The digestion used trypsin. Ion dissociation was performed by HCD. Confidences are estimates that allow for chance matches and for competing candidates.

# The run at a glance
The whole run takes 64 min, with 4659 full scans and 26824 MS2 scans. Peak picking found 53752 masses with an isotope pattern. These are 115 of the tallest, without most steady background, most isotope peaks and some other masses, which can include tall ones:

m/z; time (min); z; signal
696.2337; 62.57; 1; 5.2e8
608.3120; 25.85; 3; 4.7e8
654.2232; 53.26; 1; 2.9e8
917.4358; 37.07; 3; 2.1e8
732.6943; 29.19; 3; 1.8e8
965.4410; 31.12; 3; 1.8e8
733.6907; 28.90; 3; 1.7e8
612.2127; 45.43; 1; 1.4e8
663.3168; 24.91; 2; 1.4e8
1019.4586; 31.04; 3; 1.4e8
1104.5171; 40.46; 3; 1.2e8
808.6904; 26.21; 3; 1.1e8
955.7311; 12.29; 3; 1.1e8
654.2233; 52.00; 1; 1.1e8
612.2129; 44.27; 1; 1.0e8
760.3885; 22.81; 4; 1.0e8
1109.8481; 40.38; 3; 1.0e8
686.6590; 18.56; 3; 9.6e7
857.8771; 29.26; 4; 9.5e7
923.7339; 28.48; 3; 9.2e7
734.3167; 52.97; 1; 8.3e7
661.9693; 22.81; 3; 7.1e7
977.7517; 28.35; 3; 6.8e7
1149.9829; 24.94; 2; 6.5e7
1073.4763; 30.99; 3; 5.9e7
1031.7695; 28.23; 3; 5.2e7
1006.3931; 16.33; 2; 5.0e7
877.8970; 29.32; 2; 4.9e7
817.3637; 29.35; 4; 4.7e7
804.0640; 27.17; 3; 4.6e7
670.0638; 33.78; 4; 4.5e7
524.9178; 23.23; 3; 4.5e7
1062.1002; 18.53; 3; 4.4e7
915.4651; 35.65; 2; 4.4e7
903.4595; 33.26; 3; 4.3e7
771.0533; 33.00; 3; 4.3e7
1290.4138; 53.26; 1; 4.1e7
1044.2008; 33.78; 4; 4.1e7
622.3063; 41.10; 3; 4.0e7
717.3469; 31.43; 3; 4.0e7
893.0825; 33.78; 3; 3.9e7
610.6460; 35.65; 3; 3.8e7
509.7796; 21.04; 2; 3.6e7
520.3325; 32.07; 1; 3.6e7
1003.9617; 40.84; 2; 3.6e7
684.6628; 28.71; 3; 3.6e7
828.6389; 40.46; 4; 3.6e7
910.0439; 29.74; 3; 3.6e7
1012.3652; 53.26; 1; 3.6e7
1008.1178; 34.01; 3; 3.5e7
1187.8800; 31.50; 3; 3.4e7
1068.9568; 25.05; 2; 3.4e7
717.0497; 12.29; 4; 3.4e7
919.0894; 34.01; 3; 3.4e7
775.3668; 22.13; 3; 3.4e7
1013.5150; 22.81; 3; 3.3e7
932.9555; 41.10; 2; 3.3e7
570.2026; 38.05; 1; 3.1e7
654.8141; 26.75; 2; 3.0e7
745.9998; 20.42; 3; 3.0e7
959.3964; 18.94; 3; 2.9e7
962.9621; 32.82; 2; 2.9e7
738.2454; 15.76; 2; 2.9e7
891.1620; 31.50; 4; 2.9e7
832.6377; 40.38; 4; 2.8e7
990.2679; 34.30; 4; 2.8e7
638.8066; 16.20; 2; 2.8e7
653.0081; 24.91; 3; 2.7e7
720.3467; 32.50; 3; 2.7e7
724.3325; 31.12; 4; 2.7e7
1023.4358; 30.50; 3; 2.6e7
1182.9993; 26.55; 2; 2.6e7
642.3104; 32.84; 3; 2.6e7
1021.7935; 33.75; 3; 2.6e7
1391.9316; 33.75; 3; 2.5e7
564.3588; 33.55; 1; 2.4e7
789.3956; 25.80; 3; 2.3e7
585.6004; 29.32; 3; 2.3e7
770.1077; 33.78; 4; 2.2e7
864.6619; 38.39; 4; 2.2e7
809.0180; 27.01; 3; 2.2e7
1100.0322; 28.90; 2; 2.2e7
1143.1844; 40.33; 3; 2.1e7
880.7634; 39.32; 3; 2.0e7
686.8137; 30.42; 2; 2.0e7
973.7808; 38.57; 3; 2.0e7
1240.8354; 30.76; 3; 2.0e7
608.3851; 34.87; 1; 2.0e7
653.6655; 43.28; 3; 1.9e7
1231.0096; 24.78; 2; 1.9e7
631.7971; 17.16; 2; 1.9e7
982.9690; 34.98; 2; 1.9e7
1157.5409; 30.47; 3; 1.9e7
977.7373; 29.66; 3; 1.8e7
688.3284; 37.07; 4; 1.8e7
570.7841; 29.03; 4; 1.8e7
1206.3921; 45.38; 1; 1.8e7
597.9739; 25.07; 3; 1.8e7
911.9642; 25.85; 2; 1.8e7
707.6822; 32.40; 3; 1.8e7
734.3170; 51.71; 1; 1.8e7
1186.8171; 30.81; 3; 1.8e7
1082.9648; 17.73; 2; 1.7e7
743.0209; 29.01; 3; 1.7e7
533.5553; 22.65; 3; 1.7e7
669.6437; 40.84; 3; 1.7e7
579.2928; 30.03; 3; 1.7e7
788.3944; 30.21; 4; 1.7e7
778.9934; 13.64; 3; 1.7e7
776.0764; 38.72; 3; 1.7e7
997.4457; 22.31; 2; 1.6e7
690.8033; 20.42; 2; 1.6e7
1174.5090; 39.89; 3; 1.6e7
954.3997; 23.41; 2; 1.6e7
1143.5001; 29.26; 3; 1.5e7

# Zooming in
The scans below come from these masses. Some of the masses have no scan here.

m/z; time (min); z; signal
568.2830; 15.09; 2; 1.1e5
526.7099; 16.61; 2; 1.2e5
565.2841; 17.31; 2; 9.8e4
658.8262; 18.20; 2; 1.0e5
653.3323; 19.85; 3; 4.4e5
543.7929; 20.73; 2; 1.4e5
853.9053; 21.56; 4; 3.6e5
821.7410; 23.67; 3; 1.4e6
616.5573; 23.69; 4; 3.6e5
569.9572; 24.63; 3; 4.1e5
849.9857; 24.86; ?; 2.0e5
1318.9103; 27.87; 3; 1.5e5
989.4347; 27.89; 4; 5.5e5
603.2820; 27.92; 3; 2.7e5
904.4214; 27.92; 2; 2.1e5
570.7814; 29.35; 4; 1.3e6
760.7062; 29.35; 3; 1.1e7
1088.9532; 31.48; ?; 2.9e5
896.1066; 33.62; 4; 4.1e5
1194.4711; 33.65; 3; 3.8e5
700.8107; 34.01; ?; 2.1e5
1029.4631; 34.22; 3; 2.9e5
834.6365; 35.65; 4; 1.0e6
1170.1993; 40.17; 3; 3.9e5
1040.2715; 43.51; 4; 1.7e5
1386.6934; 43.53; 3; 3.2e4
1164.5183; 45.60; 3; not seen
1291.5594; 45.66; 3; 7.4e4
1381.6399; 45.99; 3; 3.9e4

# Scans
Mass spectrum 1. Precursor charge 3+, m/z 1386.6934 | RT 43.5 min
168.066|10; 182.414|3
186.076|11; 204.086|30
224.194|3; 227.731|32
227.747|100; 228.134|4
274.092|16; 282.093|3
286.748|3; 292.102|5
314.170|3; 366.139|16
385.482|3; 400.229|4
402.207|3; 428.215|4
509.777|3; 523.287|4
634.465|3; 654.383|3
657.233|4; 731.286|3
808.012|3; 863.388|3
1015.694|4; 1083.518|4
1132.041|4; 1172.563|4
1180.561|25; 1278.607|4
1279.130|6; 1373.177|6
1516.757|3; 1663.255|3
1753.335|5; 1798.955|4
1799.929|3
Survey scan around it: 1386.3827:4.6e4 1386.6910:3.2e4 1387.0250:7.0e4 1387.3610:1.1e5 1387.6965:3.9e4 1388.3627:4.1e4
Assignment: EALNIIGDISTSTVSTPVPPPVDDTWLQNTSSHSPTPQR (confidence 60%)
Annotation: 400.229: y3 +PQR | 1083.518: y19(2+) | 1132.041: y20(2+) +P | 1180.561: y21(2+) +P | 1278.607: y23(2+) +PV | 314.170: b3 +EAL | 428.215: b4 +N | 654.383: b6 +II | 1798.955: b18 | 523.287: b5-18

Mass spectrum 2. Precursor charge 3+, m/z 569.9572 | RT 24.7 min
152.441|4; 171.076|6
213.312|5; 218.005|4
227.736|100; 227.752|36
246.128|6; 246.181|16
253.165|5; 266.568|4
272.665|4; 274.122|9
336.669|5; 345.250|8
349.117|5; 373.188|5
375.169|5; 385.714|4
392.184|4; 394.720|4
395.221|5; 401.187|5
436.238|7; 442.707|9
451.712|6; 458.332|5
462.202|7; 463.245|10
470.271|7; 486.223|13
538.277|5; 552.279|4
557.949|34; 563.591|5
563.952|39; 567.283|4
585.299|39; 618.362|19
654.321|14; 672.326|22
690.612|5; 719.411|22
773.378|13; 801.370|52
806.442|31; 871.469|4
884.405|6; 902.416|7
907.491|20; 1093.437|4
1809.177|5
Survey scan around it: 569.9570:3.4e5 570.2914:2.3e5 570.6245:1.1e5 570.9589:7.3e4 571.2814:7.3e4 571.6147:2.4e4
Assignment: IRAEDSETSTC[+57.0215]IVVK (confidence 99%)
Annotation: 246.181: y2 +VK | 345.250: y3 +V | 458.332: y4 +I | 618.362: y5 +C[+57.0215] | 719.411: y6 +T | 806.442: y7 +S | 907.491: y8 +T | 470.271: b4 | 585.299: b5 +D | 672.326: b6 +S | 336.669: b6(2+) | 801.370: b7 +E | 401.187: b7(2+) | 902.416: b8 +T | 451.712: b8(2+) | 394.720: y7-18(2+) | 253.165: b2-17 | 567.283: b5-18 | 654.321: b6-18 | 392.184: b7-18(2+) | 884.405: b8-18 | 442.707: b8-18(2+) | 486.223: b9-18(2+) | 773.378: a7 | 563.952: prec-18(3+) | 246.128: internal C[+57.0215]I-28 | 274.122: internal C[+57.0215]I | 349.117: internal STC[+57.0215] | 373.188: internal C[+57.0215]IV | 375.169: internal TC[+57.0215]I | 462.202: internal STC[+57.0215]I

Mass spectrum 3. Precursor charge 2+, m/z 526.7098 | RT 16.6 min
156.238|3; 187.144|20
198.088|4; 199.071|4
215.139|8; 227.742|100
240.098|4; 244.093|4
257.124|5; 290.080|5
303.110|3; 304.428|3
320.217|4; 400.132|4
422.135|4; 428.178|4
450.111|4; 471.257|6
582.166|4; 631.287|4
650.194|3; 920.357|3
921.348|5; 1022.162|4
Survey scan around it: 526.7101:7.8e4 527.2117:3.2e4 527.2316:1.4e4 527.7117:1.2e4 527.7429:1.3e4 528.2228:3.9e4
Assignment: TIQQC[+57.0215]C[+57.0215]EN (confidence 99%)
Annotation: 422.135: y3 +C[+57.0215]EN | 582.166: y4 +C[+57.0215] | 215.139: b2 +TI | 471.257: b4 +QQ | 631.287: b5 +C[+57.0215] | 920.357: b7 +C[+57.0215]E | 244.093: y2-18 | 187.144: a2 | 450.111: internal C[+57.0215]C[+57.0215]E

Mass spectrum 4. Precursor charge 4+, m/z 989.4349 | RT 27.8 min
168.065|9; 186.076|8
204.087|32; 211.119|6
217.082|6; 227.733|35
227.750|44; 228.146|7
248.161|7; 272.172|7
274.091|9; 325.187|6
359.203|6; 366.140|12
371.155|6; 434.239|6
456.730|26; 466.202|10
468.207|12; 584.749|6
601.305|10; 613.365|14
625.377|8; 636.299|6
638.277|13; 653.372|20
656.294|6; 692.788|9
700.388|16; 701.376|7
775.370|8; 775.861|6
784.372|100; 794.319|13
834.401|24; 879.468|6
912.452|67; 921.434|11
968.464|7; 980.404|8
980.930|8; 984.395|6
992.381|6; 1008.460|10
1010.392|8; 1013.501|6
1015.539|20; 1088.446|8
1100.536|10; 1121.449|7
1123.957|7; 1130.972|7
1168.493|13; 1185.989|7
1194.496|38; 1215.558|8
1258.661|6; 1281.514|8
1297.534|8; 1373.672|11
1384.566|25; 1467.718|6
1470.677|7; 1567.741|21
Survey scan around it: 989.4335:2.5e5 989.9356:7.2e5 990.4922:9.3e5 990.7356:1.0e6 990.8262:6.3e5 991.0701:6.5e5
Assignment: EGAHAPC[+57.0215]ASEEAATESSESGSTLQPPSADSTPDVNQSPR (confidence 90%)
Annotation: 272.172: y2 +PR | 359.203: y3 +S | 601.305: y5 +NQ | 912.452: y8 +PDV | 456.730: y8(2+) | 1013.501: y9 +T | 1100.536: y10 +S | 1215.558: y11 +D | 1470.677: y14 +PSA | 1567.741: y15 +P | 784.372: y15(2+) | 466.202: b5 | 794.319: b8 +PC[+57.0215]A | 1010.392: b10 +SE | 1281.514: b13 +EAA | 1194.496: b24(2+) | 775.370: y15-18(2+) | 775.861: y15-17(2+) | 992.381: b10-18 | 1185.989: b24-17(2+) | 217.082: internal SE | 371.155: internal PSAD | 468.207: internal PPSAD
Probably mixed in: SSSSASSEASETC[+57.0215]QSVSEC[+57.0215]SSPTSDWTK, charge 3, m/z 990.40; its peaks: 248.161: y2 | 434.239: y3 | 636.299: y5 | 834.401: y7 | 921.434: y8 | 1008.460: y9 | 1168.493: y10 | 1297.534: y11 | 1384.566: y12

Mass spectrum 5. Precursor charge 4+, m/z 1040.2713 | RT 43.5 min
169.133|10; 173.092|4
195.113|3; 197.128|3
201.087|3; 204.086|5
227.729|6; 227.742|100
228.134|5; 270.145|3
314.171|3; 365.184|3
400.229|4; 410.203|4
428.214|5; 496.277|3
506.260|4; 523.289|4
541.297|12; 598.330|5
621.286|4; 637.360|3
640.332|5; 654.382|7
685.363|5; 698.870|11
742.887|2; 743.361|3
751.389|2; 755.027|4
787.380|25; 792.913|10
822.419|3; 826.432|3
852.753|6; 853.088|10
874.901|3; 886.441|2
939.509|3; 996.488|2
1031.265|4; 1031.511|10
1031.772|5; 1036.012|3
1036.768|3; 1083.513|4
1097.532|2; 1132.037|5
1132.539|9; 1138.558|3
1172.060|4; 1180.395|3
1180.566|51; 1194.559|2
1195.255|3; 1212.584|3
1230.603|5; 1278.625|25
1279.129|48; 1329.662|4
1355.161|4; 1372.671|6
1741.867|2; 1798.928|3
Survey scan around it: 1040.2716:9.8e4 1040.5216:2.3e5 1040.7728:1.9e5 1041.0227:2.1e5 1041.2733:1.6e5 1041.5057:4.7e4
Assignment: EALNIIGDISTSTVSTPVPPPVDDTWLQNTSSHSPTPQR (confidence 99%)
Annotation: 400.229: y3 +PQR | 598.330: y5 +PT | 685.363: y6 +S | 822.419: y7 +H | 996.488: y9 +SS | 1097.532: y10 +T | 1083.513: y19(2+) | 1132.037: y20(2+) +P | 755.027: y20(3+) | 1180.566: y21(2+) +P | 787.380: y21(3+) | 1278.625: y23(2+) +PV | 852.753: y23(3+) | 886.441: y24(3+) +T | 1372.671: y25(2+) +S | 201.087: b2 +EA | 314.171: b3 +L | 428.214: b4 +N | 541.297: b5 +I | 654.382: b6 +I | 826.432: b8 +GD | 939.509: b9 +I | 1798.928: b18 | 1194.559: y11-17 | 1172.060: y21-17(2+) | 410.203: b4-18 | 523.289: b5-18 | 637.360: b6-17 | 173.092: a2 | 1036.012: prec-17(4+) | 169.133: internal PV-28 | 195.113: internal PP | 197.128: internal PV | 228.134: internal LN | 506.260: internal PPPVD | 621.286: internal PPPVDD | 853.088: y23(3+) 13C | 1132.539: y20(2+) 13C | 1279.129: y23(2+) 13C

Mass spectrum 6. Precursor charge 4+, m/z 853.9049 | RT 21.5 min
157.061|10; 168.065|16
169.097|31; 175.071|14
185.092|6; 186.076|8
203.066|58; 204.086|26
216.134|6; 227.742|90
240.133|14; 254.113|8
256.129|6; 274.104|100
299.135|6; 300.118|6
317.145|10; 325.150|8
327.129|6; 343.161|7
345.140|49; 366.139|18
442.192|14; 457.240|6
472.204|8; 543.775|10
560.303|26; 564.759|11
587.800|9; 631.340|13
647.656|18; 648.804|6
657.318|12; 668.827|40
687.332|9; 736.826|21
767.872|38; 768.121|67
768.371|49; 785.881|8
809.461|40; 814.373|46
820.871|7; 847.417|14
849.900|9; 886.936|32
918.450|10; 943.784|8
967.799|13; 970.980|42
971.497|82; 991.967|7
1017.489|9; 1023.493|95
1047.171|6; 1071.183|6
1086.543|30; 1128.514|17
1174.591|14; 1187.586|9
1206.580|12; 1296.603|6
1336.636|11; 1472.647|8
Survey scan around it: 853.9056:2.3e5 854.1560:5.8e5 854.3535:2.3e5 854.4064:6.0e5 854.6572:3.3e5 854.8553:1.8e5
Assignment: SDAAPAASDSKPSSAEPAPSSK[+57.0215]ETPAASEAPSSAAK (confidence 25%) or SDAAPAASDSKPSSAEPAPSSKE[+57.0215]TPAASEAPSSAAK (confidence 10%)
Annotation for the leading candidate: 560.303: y6 | 631.340: y7 +A | 847.417: y9 +SE | 918.450: y10 +A | 1086.543: y12 +PA | 543.775: y12(2+) | 1187.586: y13 +T | 886.936: y18(2+) | 970.980: y20(2+) +PA | 647.656: y20(3+) | 1206.580: y25(2+) | 943.784: y29(3+) | 1023.493: y32(3+) +PAA | 1047.171: y33(3+) +A | 203.066: b2 +SD | 274.104: b3 +A | 345.140: b4 +A | 442.192: b5 +P | 1472.647: b16 | 736.826: b16(2+) | 820.871: b18(2+) +PA | 785.881: y16-18(2+) | 327.129: b4-18 | 175.071: a2 | 317.145: a4 | 169.097: internal AP | 185.092: internal PS | 216.134: internal SK | 240.133: internal AAP | 256.129: internal APS | 343.161: internal PSSA | 457.240: internal PSSK[+57.0215] | 472.204: internal PSSAE | 687.332: internal PSSK[+57.0215]ET

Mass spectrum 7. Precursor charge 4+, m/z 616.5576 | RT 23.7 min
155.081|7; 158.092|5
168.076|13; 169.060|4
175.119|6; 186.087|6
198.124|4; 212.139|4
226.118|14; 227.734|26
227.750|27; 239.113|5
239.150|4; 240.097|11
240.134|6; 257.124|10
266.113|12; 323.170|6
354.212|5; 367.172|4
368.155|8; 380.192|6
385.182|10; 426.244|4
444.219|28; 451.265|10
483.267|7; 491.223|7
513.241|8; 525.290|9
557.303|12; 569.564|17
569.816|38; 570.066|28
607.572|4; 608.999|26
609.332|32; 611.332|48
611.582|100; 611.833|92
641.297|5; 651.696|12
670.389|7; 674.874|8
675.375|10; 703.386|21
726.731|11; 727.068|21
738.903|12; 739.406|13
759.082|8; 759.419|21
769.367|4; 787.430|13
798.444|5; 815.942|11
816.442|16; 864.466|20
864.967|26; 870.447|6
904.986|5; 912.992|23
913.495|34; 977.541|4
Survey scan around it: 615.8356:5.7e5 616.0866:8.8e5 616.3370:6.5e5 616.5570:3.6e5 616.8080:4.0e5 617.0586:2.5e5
Assignment: QQQQQQQQQQQQQQILPGDR (confidence 90%)
Annotation: 175.119: y1 +R | 444.219: y4 +PGD | 557.303: y5 +L | 670.389: y6 +I | 798.444: y7 +Q | 257.124: b2 +QQ | 385.182: b3 +Q | 513.241: b4 +Q | 641.297: b5 +Q | 158.092: y1-17 | 239.113: b2-18 | 240.097: b2-17 | 367.172: b3-18 | 368.155: b3-17

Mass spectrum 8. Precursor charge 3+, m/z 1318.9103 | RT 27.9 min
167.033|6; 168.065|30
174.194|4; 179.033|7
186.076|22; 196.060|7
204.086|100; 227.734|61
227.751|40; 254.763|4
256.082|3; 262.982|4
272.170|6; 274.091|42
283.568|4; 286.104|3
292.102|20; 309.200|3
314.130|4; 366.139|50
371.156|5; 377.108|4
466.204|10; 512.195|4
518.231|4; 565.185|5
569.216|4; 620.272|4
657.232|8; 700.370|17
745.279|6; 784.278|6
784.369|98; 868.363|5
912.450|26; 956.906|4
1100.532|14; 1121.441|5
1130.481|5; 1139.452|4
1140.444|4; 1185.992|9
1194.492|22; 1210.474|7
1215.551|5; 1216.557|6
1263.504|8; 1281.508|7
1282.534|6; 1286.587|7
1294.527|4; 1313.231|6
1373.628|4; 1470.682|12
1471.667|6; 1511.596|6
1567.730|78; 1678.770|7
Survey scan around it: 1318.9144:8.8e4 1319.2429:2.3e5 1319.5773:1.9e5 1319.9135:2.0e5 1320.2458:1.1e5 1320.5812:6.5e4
The same neutral mass as scan 4, in a different charge state and at about the same time. The peaks in common include scan 4's b24(2+), y2, y8, y10, y11, y14, y15 and y15(2+).
Assignment: EGAHAPC[+57.0215]ASEEAATESSESGSTLQPPSADSTPDVNQSPR (confidence 90%)
Annotation: 272.170: y2 +PR | 700.370: y6 | 912.450: y8 +PD | 1100.532: y10 +ST | 1215.551: y11 +D | 1286.587: y12 +A | 1373.628: y13 +S | 1470.682: y14 +P | 1567.730: y15 +P | 784.369: y15(2+) | 466.204: b5 | 1139.452: b11 | 1210.474: b12 +A | 1281.508: b13 +A | 1511.596: b15 +TE | 1130.481: b23(2+) | 1194.492: b24(2+) +Q | 1678.770: y16-17 | 1121.441: b11-18 | 1263.504: b13-18 | 1185.992: b24-17(2+) | 1282.534: b26-18(2+) | 1313.231: prec-17(3+) | 371.156: internal PSAD | 1216.557: y11 13C

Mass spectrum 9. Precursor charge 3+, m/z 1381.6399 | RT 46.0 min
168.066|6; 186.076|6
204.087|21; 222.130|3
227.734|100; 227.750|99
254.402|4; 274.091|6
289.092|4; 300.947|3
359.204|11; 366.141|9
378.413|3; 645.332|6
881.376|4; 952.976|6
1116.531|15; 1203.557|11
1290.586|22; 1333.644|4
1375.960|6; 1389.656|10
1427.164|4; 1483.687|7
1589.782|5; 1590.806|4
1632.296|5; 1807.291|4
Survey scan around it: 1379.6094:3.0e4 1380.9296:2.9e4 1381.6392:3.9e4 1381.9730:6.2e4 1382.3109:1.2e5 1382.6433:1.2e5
Assignment: MYTDIQEPMLNAAQEQFGGNPFASLVSSPSSAEGTQPSR (confidence 60%)
Annotation: 359.204: y3 +PSR | 645.332: y6 +GTQ | 1116.531: y11 | 1203.557: y12 +S | 1290.586: y13 +S | 1389.656: y14 +V | 1589.782: y16 +SL | 952.976: y19(2+) +PFA | 881.376: b7 | 1375.960: prec-17(3+)

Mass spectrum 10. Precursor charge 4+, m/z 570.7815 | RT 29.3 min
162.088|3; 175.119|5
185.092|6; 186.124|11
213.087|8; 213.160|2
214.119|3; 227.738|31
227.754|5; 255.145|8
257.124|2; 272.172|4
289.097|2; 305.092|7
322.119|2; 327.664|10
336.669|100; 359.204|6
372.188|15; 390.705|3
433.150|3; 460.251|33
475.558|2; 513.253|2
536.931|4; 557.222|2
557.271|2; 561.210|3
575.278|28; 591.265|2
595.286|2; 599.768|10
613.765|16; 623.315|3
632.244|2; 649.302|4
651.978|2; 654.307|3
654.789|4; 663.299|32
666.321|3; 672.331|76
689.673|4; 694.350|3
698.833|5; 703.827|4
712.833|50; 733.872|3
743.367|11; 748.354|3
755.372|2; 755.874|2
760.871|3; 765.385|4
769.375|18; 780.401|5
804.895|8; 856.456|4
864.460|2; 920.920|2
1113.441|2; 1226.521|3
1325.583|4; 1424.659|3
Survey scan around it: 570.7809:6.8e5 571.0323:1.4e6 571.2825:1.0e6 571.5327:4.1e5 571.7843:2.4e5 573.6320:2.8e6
Assignment: SGC[+57.0215]QQAASEHGLVVIAPDTSPR (confidence 99%)
Annotation: 175.119: y1 +R | 272.172: y2 +P | 359.204: y3 +S | 460.251: y4 +T | 575.278: y5 +D | 672.331: y6 +P | 336.669: y6(2+) | 743.367: y7 +A | 372.188: y7(2+) | 856.456: y8 +I | 305.092: b3 +SGC[+57.0215] | 433.150: b4 +Q | 561.210: b5 +Q | 632.244: b6 +A | 1113.441: b11 | 557.222: b11(2+) | 1226.521: b12 +L | 613.765: b12(2+) | 1325.583: b13 +V | 663.299: b13(2+) | 1424.659: b14 +V | 712.833: b14(2+) | 769.375: b15(2+) +I | 804.895: b16(2+) +A | 255.145: y2-17 | 557.271: y5-18 | 327.664: y6-18(2+) | 654.789: b13-17(2+) | 703.827: b14-18(2+) | 185.092: internal SP | 213.087: internal PD | 213.160: internal LV | 257.124: internal QQ | 289.097: internal C[+57.0215]Q

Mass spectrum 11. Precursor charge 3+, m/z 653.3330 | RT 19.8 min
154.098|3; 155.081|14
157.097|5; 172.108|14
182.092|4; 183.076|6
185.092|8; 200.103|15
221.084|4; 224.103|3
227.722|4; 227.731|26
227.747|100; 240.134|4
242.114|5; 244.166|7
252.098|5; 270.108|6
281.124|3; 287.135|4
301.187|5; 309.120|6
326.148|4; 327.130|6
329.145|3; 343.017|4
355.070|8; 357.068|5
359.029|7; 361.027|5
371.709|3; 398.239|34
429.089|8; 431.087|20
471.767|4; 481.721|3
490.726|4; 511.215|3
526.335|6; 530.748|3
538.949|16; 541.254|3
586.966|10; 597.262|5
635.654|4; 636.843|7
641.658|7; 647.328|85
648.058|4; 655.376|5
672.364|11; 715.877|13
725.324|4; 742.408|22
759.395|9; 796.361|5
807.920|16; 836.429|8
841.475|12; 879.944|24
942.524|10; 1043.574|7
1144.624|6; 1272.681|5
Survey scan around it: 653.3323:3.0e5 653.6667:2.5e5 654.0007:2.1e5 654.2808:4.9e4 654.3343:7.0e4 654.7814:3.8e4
Assignment: QASGPSSAGATTTVSEKPGPK (confidence 99%)
Annotation: 244.166: y2 +PK | 301.187: y3 +G | 398.239: y4 +P | 526.335: y5 +K | 655.376: y6 +E | 742.408: y7 +S | 371.709: y7(2+) | 841.475: y8 +V | 942.524: y9 +T | 471.767: y9(2+) | 1043.574: y10 +T | 1144.624: y11 +T | 1272.681: y13 +GA | 636.843: y13(2+) | 672.364: y14(2+) +A | 715.877: y15(2+) +S | 759.395: y16(2+) +S | 807.920: y17(2+) +P | 836.429: y18(2+) +G | 879.944: y19(2+) +S | 586.966: y19(3+) | 200.103: b2 +QA | 287.135: b3 +S | 182.092: b2-18 | 183.076: b2-17 | 270.108: b3-17 | 326.148: b4-18 | 327.130: b4-17 | 511.215: b6-17 | 597.262: b7-18 | 725.324: b9-18 | 796.361: b10-18 | 172.108: a2 | 647.328: prec-18(3+) | 155.081: internal GP | 157.097: internal PS-28 | 185.092: internal PS | 224.103: internal SGP-18 | 242.114: internal SGP | 329.145: internal SGPS

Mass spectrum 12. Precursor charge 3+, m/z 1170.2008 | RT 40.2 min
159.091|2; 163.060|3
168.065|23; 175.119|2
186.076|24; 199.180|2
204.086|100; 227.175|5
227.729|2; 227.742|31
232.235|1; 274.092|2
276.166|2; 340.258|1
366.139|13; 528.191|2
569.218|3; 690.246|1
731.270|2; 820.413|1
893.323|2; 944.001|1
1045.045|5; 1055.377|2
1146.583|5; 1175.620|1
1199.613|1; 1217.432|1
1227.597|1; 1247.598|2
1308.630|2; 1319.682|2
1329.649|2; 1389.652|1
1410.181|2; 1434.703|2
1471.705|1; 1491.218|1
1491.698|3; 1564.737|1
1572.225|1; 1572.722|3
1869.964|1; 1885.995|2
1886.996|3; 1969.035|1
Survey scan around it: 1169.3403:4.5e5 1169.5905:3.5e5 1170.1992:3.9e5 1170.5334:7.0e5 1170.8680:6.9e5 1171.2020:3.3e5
Assignment: ILIWEDGSLEINN[+1622.5816]ITR (confidence 90%)
Annotation: 175.119: y1 +R | 276.166: y2 +T | 227.175: b2 +IL | 340.258: b3 +I | 199.180: a2 | 168.065: ox HexNAc-2H2O | 186.076: ox HexNAc-H2O | 204.086: ox HexNAc | 366.139: ox HexHexNAc | 528.191: ox Hex2HexNAc | 1045.045: Y1(2+) | 1146.583: Y2(2+) | 1227.597: Y3(2+) | 1308.630: Y4(2+) | 1389.652: Y5(2+) | 1885.995: Y0 | 159.091: Imm-W | 1886.996: Y0 13C

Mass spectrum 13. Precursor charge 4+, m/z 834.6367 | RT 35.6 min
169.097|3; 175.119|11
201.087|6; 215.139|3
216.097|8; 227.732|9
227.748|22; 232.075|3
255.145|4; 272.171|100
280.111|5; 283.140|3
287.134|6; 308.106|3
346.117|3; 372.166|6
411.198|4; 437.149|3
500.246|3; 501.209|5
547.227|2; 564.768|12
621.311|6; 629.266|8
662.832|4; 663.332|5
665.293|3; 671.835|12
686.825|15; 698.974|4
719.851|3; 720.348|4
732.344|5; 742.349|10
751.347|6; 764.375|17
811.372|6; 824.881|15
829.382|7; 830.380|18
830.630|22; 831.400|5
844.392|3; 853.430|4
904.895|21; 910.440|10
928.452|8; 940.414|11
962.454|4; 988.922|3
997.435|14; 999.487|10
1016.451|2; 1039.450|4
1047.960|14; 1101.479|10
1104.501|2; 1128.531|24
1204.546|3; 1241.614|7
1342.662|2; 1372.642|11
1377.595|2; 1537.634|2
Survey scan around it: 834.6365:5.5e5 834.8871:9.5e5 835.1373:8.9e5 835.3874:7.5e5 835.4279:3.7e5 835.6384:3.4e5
Assignment: AYHEQLSVAEITNAC[+57.0215]FEPANQMVK[+57.0215]C[+57.0215]DPR (confidence 90%)
Annotation: 175.119: y1 +R | 272.171: y2 +P | 547.227: y4 +C[+57.0215]D | 732.344: y5 +K[+57.0215] | 962.454: y7 +MV | 1204.546: y9 +NQ | 1372.642: y11 +PA | 686.825: y11(2+) | 751.347: y12(2+) +E | 824.881: y13(2+) +F | 904.895: y14(2+) +C[+57.0215] | 940.414: y15(2+) +A | 997.435: y16(2+) +N | 665.293: y16(3+) | 1047.960: y17(2+) +T | 698.974: y17(3+) | 1104.501: y18(2+) +I | 372.166: b3 +AYH | 501.209: b4 +E | 629.266: b5 +Q | 742.349: b6 +L | 829.382: b7 +S | 928.452: b8 +V | 999.487: b9 +A | 500.246: b9(2+) | 1128.531: b10 +E | 564.768: b10(2+) | 1241.614: b11 +I | 621.311: b11(2+) | 1342.662: b12 +T | 671.835: b12(2+) | 764.375: b14(2+) +NA | 844.392: b15(2+) +C[+57.0215] | 255.145: y2-17 | 988.922: y16-17(2+) | 1039.450: y17-17(2+) | 811.372: b7-18 | 910.440: b8-18 | 662.832: b12-18(2+) | 719.851: b13-18(2+) | 720.348: b13-17(2+) | 830.380: prec-17(4+) | 169.097: internal PA | 201.087: internal AE | 215.139: internal IT | 216.097: internal TN | 232.075: internal AC[+57.0215] | 280.111: internal C[+57.0215]F-28 | 283.140: internal PAN | 287.134: internal TNA | 308.106: internal C[+57.0215]F | 346.117: internal NAC[+57.0215] | 411.198: internal PANQ | 437.149: internal C[+57.0215]FE | 663.332: b12-18(2+) 13C | 830.630: prec-17(4+) 13C

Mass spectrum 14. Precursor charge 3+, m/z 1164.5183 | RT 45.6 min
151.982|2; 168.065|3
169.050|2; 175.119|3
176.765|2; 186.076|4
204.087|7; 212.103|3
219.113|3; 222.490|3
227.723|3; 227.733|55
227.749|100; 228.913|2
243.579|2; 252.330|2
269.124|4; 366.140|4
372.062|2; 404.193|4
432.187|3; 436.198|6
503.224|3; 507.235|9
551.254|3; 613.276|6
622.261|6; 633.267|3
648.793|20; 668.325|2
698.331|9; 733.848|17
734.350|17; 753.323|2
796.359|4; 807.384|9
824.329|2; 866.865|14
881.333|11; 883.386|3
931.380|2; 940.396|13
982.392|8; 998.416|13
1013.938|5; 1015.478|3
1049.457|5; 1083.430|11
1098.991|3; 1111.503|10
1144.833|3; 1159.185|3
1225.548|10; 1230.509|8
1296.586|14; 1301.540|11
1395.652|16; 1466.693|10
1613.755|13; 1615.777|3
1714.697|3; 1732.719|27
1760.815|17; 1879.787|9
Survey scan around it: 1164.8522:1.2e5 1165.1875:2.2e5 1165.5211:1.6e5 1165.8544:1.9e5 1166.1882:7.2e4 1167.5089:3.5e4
Assignment: unidentified

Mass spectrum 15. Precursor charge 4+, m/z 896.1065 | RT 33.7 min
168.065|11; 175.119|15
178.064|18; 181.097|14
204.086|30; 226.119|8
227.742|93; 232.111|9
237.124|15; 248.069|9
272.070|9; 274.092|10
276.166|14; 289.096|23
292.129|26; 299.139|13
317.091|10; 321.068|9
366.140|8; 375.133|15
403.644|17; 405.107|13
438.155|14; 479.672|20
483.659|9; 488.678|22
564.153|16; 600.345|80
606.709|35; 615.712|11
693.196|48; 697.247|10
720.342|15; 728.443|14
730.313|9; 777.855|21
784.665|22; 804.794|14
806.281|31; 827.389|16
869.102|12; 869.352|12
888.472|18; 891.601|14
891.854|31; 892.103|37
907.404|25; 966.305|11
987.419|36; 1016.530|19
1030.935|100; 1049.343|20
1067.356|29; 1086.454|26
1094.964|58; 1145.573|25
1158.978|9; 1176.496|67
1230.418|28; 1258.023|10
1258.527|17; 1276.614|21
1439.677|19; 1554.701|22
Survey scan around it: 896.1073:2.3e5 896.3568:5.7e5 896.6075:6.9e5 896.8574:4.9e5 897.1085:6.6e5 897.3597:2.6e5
Assignment: C[+57.0215]QC[+57.0215]DELC[+57.0215]TYYQSC[+57.0215]C[+57.0215]VDYMEQC[+57.0215]KPQVTR (confidence 99%)
Annotation: 175.119: y1 +R | 276.166: y2 +T | 600.345: y5 +PQV | 728.443: y6 +K | 888.472: y7 +C[+57.0215] | 1016.530: y8 +Q | 1145.573: y9 +E | 1276.614: y10 +M | 1439.677: y11 +Y | 720.342: y11(2+) | 1554.701: y12 +D | 777.855: y12(2+) | 827.389: y13(2+) +V | 907.404: y14(2+) +C[+57.0215] | 987.419: y15(2+) +C[+57.0215] | 1030.935: y16(2+) +S | 1094.964: y17(2+) +Q | 730.313: y17(3+) | 1176.496: y18(2+) +Y | 784.665: y18(3+) | 1258.023: y19(2+) +Y | 289.096: b2 +C[+57.0215]Q | 564.153: b4 +C[+57.0215]D | 693.196: b5 +E | 806.281: b6 +L | 966.305: b7 +C[+57.0215] | 1067.356: b8 +T | 1230.418: b9 +Y | 1086.454: y17-17(2+) | 272.070: b2-17 | 1049.343: b8-18 | 891.601: prec-18(4+) | 891.854: prec-17(4+) | 226.119: internal PQ | 248.069: internal SC[+57.0215] | 292.129: internal YQ | 321.068: internal C[+57.0215]C[+57.0215] | 375.133: internal C[+57.0215]VD | 405.107: internal C[+57.0215]DE | 892.103: prec-17(4+) 13C | 1258.527: y19(2+) 13C

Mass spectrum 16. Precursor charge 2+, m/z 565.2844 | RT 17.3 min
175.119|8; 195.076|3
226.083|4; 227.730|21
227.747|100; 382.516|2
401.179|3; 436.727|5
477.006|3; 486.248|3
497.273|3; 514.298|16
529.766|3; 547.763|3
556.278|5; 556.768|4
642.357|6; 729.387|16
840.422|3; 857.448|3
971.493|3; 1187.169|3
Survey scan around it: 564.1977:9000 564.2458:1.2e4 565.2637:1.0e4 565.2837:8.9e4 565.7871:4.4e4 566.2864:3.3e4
Assignment: ASNQSQPLER (confidence 99%)
Annotation: 175.119: y1 +R | 514.298: y4 +PLE | 642.357: y5 +Q | 729.387: y6 +S | 857.448: y7 +Q | 971.493: y8 +N | 486.248: y8(2+) | 529.766: y9(2+) +S | 401.179: b4 | 497.273: y4-17 | 840.422: y7-17 | 556.278: prec-18(2+) | 556.768: prec-17(2+)

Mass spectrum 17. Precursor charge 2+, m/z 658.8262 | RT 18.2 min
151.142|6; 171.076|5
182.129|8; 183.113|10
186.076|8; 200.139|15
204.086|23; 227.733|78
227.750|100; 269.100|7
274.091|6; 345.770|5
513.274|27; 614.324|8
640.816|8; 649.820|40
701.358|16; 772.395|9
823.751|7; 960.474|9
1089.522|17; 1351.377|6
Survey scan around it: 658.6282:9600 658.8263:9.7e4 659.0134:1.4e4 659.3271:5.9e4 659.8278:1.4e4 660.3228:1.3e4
Assignment: QVESTASTPGPSR (confidence 99%)
Annotation: 513.274: y5 | 614.324: y6 +T | 701.358: y7 +S | 772.395: y8 +A | 960.474: y10 +ST | 1089.522: y11 +E | 200.139: a2 | 649.820: prec-18(2+)

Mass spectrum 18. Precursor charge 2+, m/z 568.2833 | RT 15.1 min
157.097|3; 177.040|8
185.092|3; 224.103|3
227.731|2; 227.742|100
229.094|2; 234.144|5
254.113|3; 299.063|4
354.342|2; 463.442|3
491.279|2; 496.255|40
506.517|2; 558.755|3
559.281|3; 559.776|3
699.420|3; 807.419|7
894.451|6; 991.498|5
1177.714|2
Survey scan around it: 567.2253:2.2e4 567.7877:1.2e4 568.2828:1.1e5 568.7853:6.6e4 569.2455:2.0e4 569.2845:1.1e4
Assignment: GSPSSTQSAVSK (confidence 90%)
Annotation: 234.144: y2 +SK | 491.279: y5 +SAV | 807.419: y8 +STQ | 894.451: y9 +S | 991.498: y10 +P | 496.255: y10(2+) | 224.103: b3-18 | 559.281: prec-18(2+)

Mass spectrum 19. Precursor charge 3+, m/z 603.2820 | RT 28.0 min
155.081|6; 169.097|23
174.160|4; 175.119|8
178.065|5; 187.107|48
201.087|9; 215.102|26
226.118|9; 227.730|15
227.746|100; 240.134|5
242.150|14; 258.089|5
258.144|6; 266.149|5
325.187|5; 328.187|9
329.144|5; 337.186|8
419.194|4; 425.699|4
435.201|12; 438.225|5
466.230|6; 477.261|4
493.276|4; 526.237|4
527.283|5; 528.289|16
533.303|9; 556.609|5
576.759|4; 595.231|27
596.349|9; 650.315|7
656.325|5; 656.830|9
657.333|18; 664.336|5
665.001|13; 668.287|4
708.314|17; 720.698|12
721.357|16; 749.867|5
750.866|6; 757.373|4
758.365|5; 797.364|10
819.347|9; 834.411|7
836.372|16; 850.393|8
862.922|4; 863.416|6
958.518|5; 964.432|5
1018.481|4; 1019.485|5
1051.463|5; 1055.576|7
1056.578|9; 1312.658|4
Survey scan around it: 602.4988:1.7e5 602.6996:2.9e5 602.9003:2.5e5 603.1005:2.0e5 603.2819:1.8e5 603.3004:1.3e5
Assignment: DVLQAETSQQLC[+57.0215]C[+57.0215]QK (confidence 99%)
Annotation: 435.201: y3 +C[+57.0215]QK | 595.231: y4 +C[+57.0215] | 708.314: y5 +L | 836.372: y6 +Q | 964.432: y7 +Q | 1051.463: y8 +S | 526.237: y8(2+) | 576.759: y9(2+) +T | 797.364: y13(2+) | 215.102: b2 +DV | 328.187: b3 +L | 527.283: b5 +QA | 656.325: b6 +E | 757.373: b7 +T | 258.144: y2-17 | 819.347: y6-17 | 668.287: y11-17(2+) | 187.107: a2 | 329.144: internal QAE

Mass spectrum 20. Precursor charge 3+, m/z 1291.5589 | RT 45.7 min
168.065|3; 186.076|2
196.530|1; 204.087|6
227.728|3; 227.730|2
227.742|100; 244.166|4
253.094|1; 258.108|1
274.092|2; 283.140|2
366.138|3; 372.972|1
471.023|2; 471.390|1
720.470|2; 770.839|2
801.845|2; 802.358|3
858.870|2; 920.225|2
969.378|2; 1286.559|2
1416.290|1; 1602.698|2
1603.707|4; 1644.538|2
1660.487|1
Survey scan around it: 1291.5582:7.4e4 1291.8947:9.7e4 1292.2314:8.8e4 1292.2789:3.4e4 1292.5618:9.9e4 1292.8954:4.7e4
Assignment: HDFIGEFTSTFQEMQEGTANPGQEMQWDC[+57.0215]INPK (confidence 60%)
Annotation: 244.166: y2 +PK | 1602.698: y13 | 801.845: y13(2+) | 858.870: y14(2+) +N | 253.094: b2 +HD

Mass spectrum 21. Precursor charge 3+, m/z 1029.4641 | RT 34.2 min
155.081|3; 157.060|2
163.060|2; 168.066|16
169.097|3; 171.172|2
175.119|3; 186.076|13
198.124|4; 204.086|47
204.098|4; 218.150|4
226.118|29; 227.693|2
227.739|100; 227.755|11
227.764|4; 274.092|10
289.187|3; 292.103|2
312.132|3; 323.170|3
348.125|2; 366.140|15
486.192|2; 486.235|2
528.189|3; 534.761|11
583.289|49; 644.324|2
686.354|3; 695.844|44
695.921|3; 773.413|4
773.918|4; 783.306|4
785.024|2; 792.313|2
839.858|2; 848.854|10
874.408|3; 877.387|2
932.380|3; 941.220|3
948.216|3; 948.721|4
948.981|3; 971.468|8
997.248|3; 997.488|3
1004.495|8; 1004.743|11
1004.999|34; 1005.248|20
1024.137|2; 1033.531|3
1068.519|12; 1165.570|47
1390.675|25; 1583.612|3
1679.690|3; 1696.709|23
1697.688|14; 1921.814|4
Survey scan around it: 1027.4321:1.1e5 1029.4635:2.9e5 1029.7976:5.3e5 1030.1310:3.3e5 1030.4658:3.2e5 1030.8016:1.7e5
Assignment: QNSSSSQGSSSNSGGSSGIPQPPPGMSFYAAK (confidence 90%)
Annotation: 218.150: y2 +AK | 289.187: y3 +A | 686.354: y6 +SFY | 874.408: y8 +GM | 971.468: y9 +P | 486.235: y9(2+) | 1068.519: y10 +P | 534.761: y10(2+) | 1165.570: y11 +P | 583.289: y11(2+) | 1390.675: y13 +PQ | 695.844: y13(2+) | 1583.612: b18 | 1696.709: b19 +I | 1921.814: b21 +PQ | 312.132: b3-18 | 486.192: b5-18 | 932.380: b10-18 | 1679.690: b19-17 | 323.170: internal PQP

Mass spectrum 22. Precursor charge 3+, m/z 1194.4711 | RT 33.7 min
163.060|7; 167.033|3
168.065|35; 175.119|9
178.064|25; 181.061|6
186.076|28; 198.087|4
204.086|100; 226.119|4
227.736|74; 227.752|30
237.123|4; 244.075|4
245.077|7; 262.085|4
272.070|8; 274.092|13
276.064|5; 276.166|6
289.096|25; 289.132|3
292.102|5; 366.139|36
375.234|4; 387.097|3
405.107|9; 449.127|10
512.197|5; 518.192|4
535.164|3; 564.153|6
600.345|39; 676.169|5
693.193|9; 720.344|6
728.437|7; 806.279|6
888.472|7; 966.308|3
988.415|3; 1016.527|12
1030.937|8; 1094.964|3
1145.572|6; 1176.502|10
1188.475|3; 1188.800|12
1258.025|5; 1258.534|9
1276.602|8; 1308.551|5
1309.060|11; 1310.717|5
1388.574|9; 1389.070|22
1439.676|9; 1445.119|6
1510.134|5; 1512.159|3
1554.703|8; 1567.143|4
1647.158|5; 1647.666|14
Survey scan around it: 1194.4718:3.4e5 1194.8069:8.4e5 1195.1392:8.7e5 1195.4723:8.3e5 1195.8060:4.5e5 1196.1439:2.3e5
Same neutral mass as scan 15, in a different charge state and at about the same time. The peaks in common include that scan's y10, y11, y11(2+), y12, y16(2+), y17(2+), y18(2+) and y19(2+).
Assignment: C[+57.0215]QC[+57.0215]DELC[+57.0215]TYYQSC[+57.0215]C[+57.0215]VDYMEQC[+57.0215]KPQVTR (confidence 99%)
Annotation: 175.119: y1 +R | 276.166: y2 +T | 375.234: y3 +V | 600.345: y5 +PQ | 728.437: y6 +K | 888.472: y7 +C[+57.0215] | 1016.527: y8 +Q | 1145.572: y9 +E | 1276.602: y10 +M | 1439.676: y11 +Y | 720.344: y11(2+) | 1554.703: y12 +D | 1030.937: y16(2+) | 1094.964: y17(2+) +Q | 1176.502: y18(2+) +Y | 1258.025: y19(2+) +Y | 1308.551: y20(2+) +T | 1388.574: y21(2+) +C[+57.0215] | 1445.119: y22(2+) +L | 1567.143: y24(2+) +DE | 1647.158: y25(2+) +C[+57.0215] | 289.096: b2 +C[+57.0215]Q | 449.127: b3 +C[+57.0215] | 564.153: b4 +D | 693.193: b5 +E | 806.279: b6 +L | 966.308: b7 +C[+57.0215] | 272.070: b2-17 | 676.169: b5-17 | 1188.475: prec-18(3+) | 1188.800: prec-17(3+) | 387.097: internal C[+57.0215]DE-18 | 405.107: internal C[+57.0215]DE | 518.192: internal C[+57.0215]DEL | 535.164: internal C[+57.0215]C[+57.0215]VD | 1258.534: y19(2+) 13C | 1309.060: y20(2+) 13C | 1389.070: y21(2+) 13C | 1647.666: y25(2+) 13C

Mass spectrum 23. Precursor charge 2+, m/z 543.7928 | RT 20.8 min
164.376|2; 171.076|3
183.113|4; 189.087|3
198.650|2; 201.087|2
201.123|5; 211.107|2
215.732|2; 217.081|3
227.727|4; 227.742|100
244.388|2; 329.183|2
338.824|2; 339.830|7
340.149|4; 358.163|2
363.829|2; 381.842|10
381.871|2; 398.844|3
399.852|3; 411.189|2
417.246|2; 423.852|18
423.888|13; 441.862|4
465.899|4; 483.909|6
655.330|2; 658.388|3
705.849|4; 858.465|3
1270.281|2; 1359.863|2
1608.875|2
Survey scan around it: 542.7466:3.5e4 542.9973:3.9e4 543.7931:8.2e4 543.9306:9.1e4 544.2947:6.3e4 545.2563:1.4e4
Assignment: EVEAIQAQAK (confidence 90%)
Annotation: 417.246: y4 | 658.388: y6 +IQ | 858.465: y8 +EA | 358.163: b3 +EVE | 329.183: y3-17 | 211.107: b2-18 | 340.149: b3-18 | 411.189: b4-18 | 201.123: a2

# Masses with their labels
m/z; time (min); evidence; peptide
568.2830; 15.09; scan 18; GSPSSTQSAVSK
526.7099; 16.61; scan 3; TIQQC[+57.0215]C[+57.0215]EN
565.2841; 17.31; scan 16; ASNQSQPLER
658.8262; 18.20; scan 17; QVESTASTPGPSR
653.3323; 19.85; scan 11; QASGPSSAGATTTVSEKPGPK
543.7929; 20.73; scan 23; EVEAIQAQAK
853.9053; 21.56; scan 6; SDAAPAASDSKPSSAEPAPSSK[+57.0215]ETPAASEAPSSAAK (only a guess)
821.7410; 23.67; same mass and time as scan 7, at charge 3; QQQQQQQQQQQQQQILPGDR
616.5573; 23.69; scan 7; QQQQQQQQQQQQQQILPGDR
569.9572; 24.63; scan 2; IRAEDSETSTC[+57.0215]IVVK
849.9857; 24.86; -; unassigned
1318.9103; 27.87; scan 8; EGAHAPC[+57.0215]ASEEAATESSESGSTLQPPSADSTPDVNQSPR
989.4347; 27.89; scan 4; EGAHAPC[+57.0215]ASEEAATESSESGSTLQPPSADSTPDVNQSPR
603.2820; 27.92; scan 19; DVLQAETSQQLC[+57.0215]C[+57.0215]QK
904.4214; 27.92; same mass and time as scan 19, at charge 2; DVLQAETSQQLC[+57.0215]C[+57.0215]QK
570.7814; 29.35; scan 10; SGC[+57.0215]QQAASEHGLVVIAPDTSPR
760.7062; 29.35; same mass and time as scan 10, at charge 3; SGC[+57.0215]QQAASEHGLVVIAPDTSPR
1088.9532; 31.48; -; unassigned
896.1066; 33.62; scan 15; C[+57.0215]QC[+57.0215]DELC[+57.0215]TYYQSC[+57.0215]C[+57.0215]VDYMEQC[+57.0215]KPQVTR
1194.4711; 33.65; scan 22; C[+57.0215]QC[+57.0215]DELC[+57.0215]TYYQSC[+57.0215]C[+57.0215]VDYMEQC[+57.0215]KPQVTR
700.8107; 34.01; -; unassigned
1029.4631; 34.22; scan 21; QNSSSSQGSSSNSGGSSGIPQPPPGMSFYAAK
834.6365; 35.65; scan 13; AYHEQLSVAEITNAC[+57.0215]FEPANQMVK[+57.0215]C[+57.0215]DPR
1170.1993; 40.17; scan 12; ILIWEDGSLEINN[+1622.5816]ITR
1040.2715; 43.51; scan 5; EALNIIGDISTSTVSTPVPPPVDDTWLQNTSSHSPTPQR
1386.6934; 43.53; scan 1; EALNIIGDISTSTVSTPVPPPVDDTWLQNTSSHSPTPQR (uncertain)
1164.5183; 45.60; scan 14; unassigned
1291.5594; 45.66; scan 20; HDFIGEFTSTFQEMQEGTANPGQEMQWDC[+57.0215]INPK (uncertain)
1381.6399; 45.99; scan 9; MYTDIQEPMLNAAQEQFGGNPFASLVSSPSSAEGTQPSR (uncertain)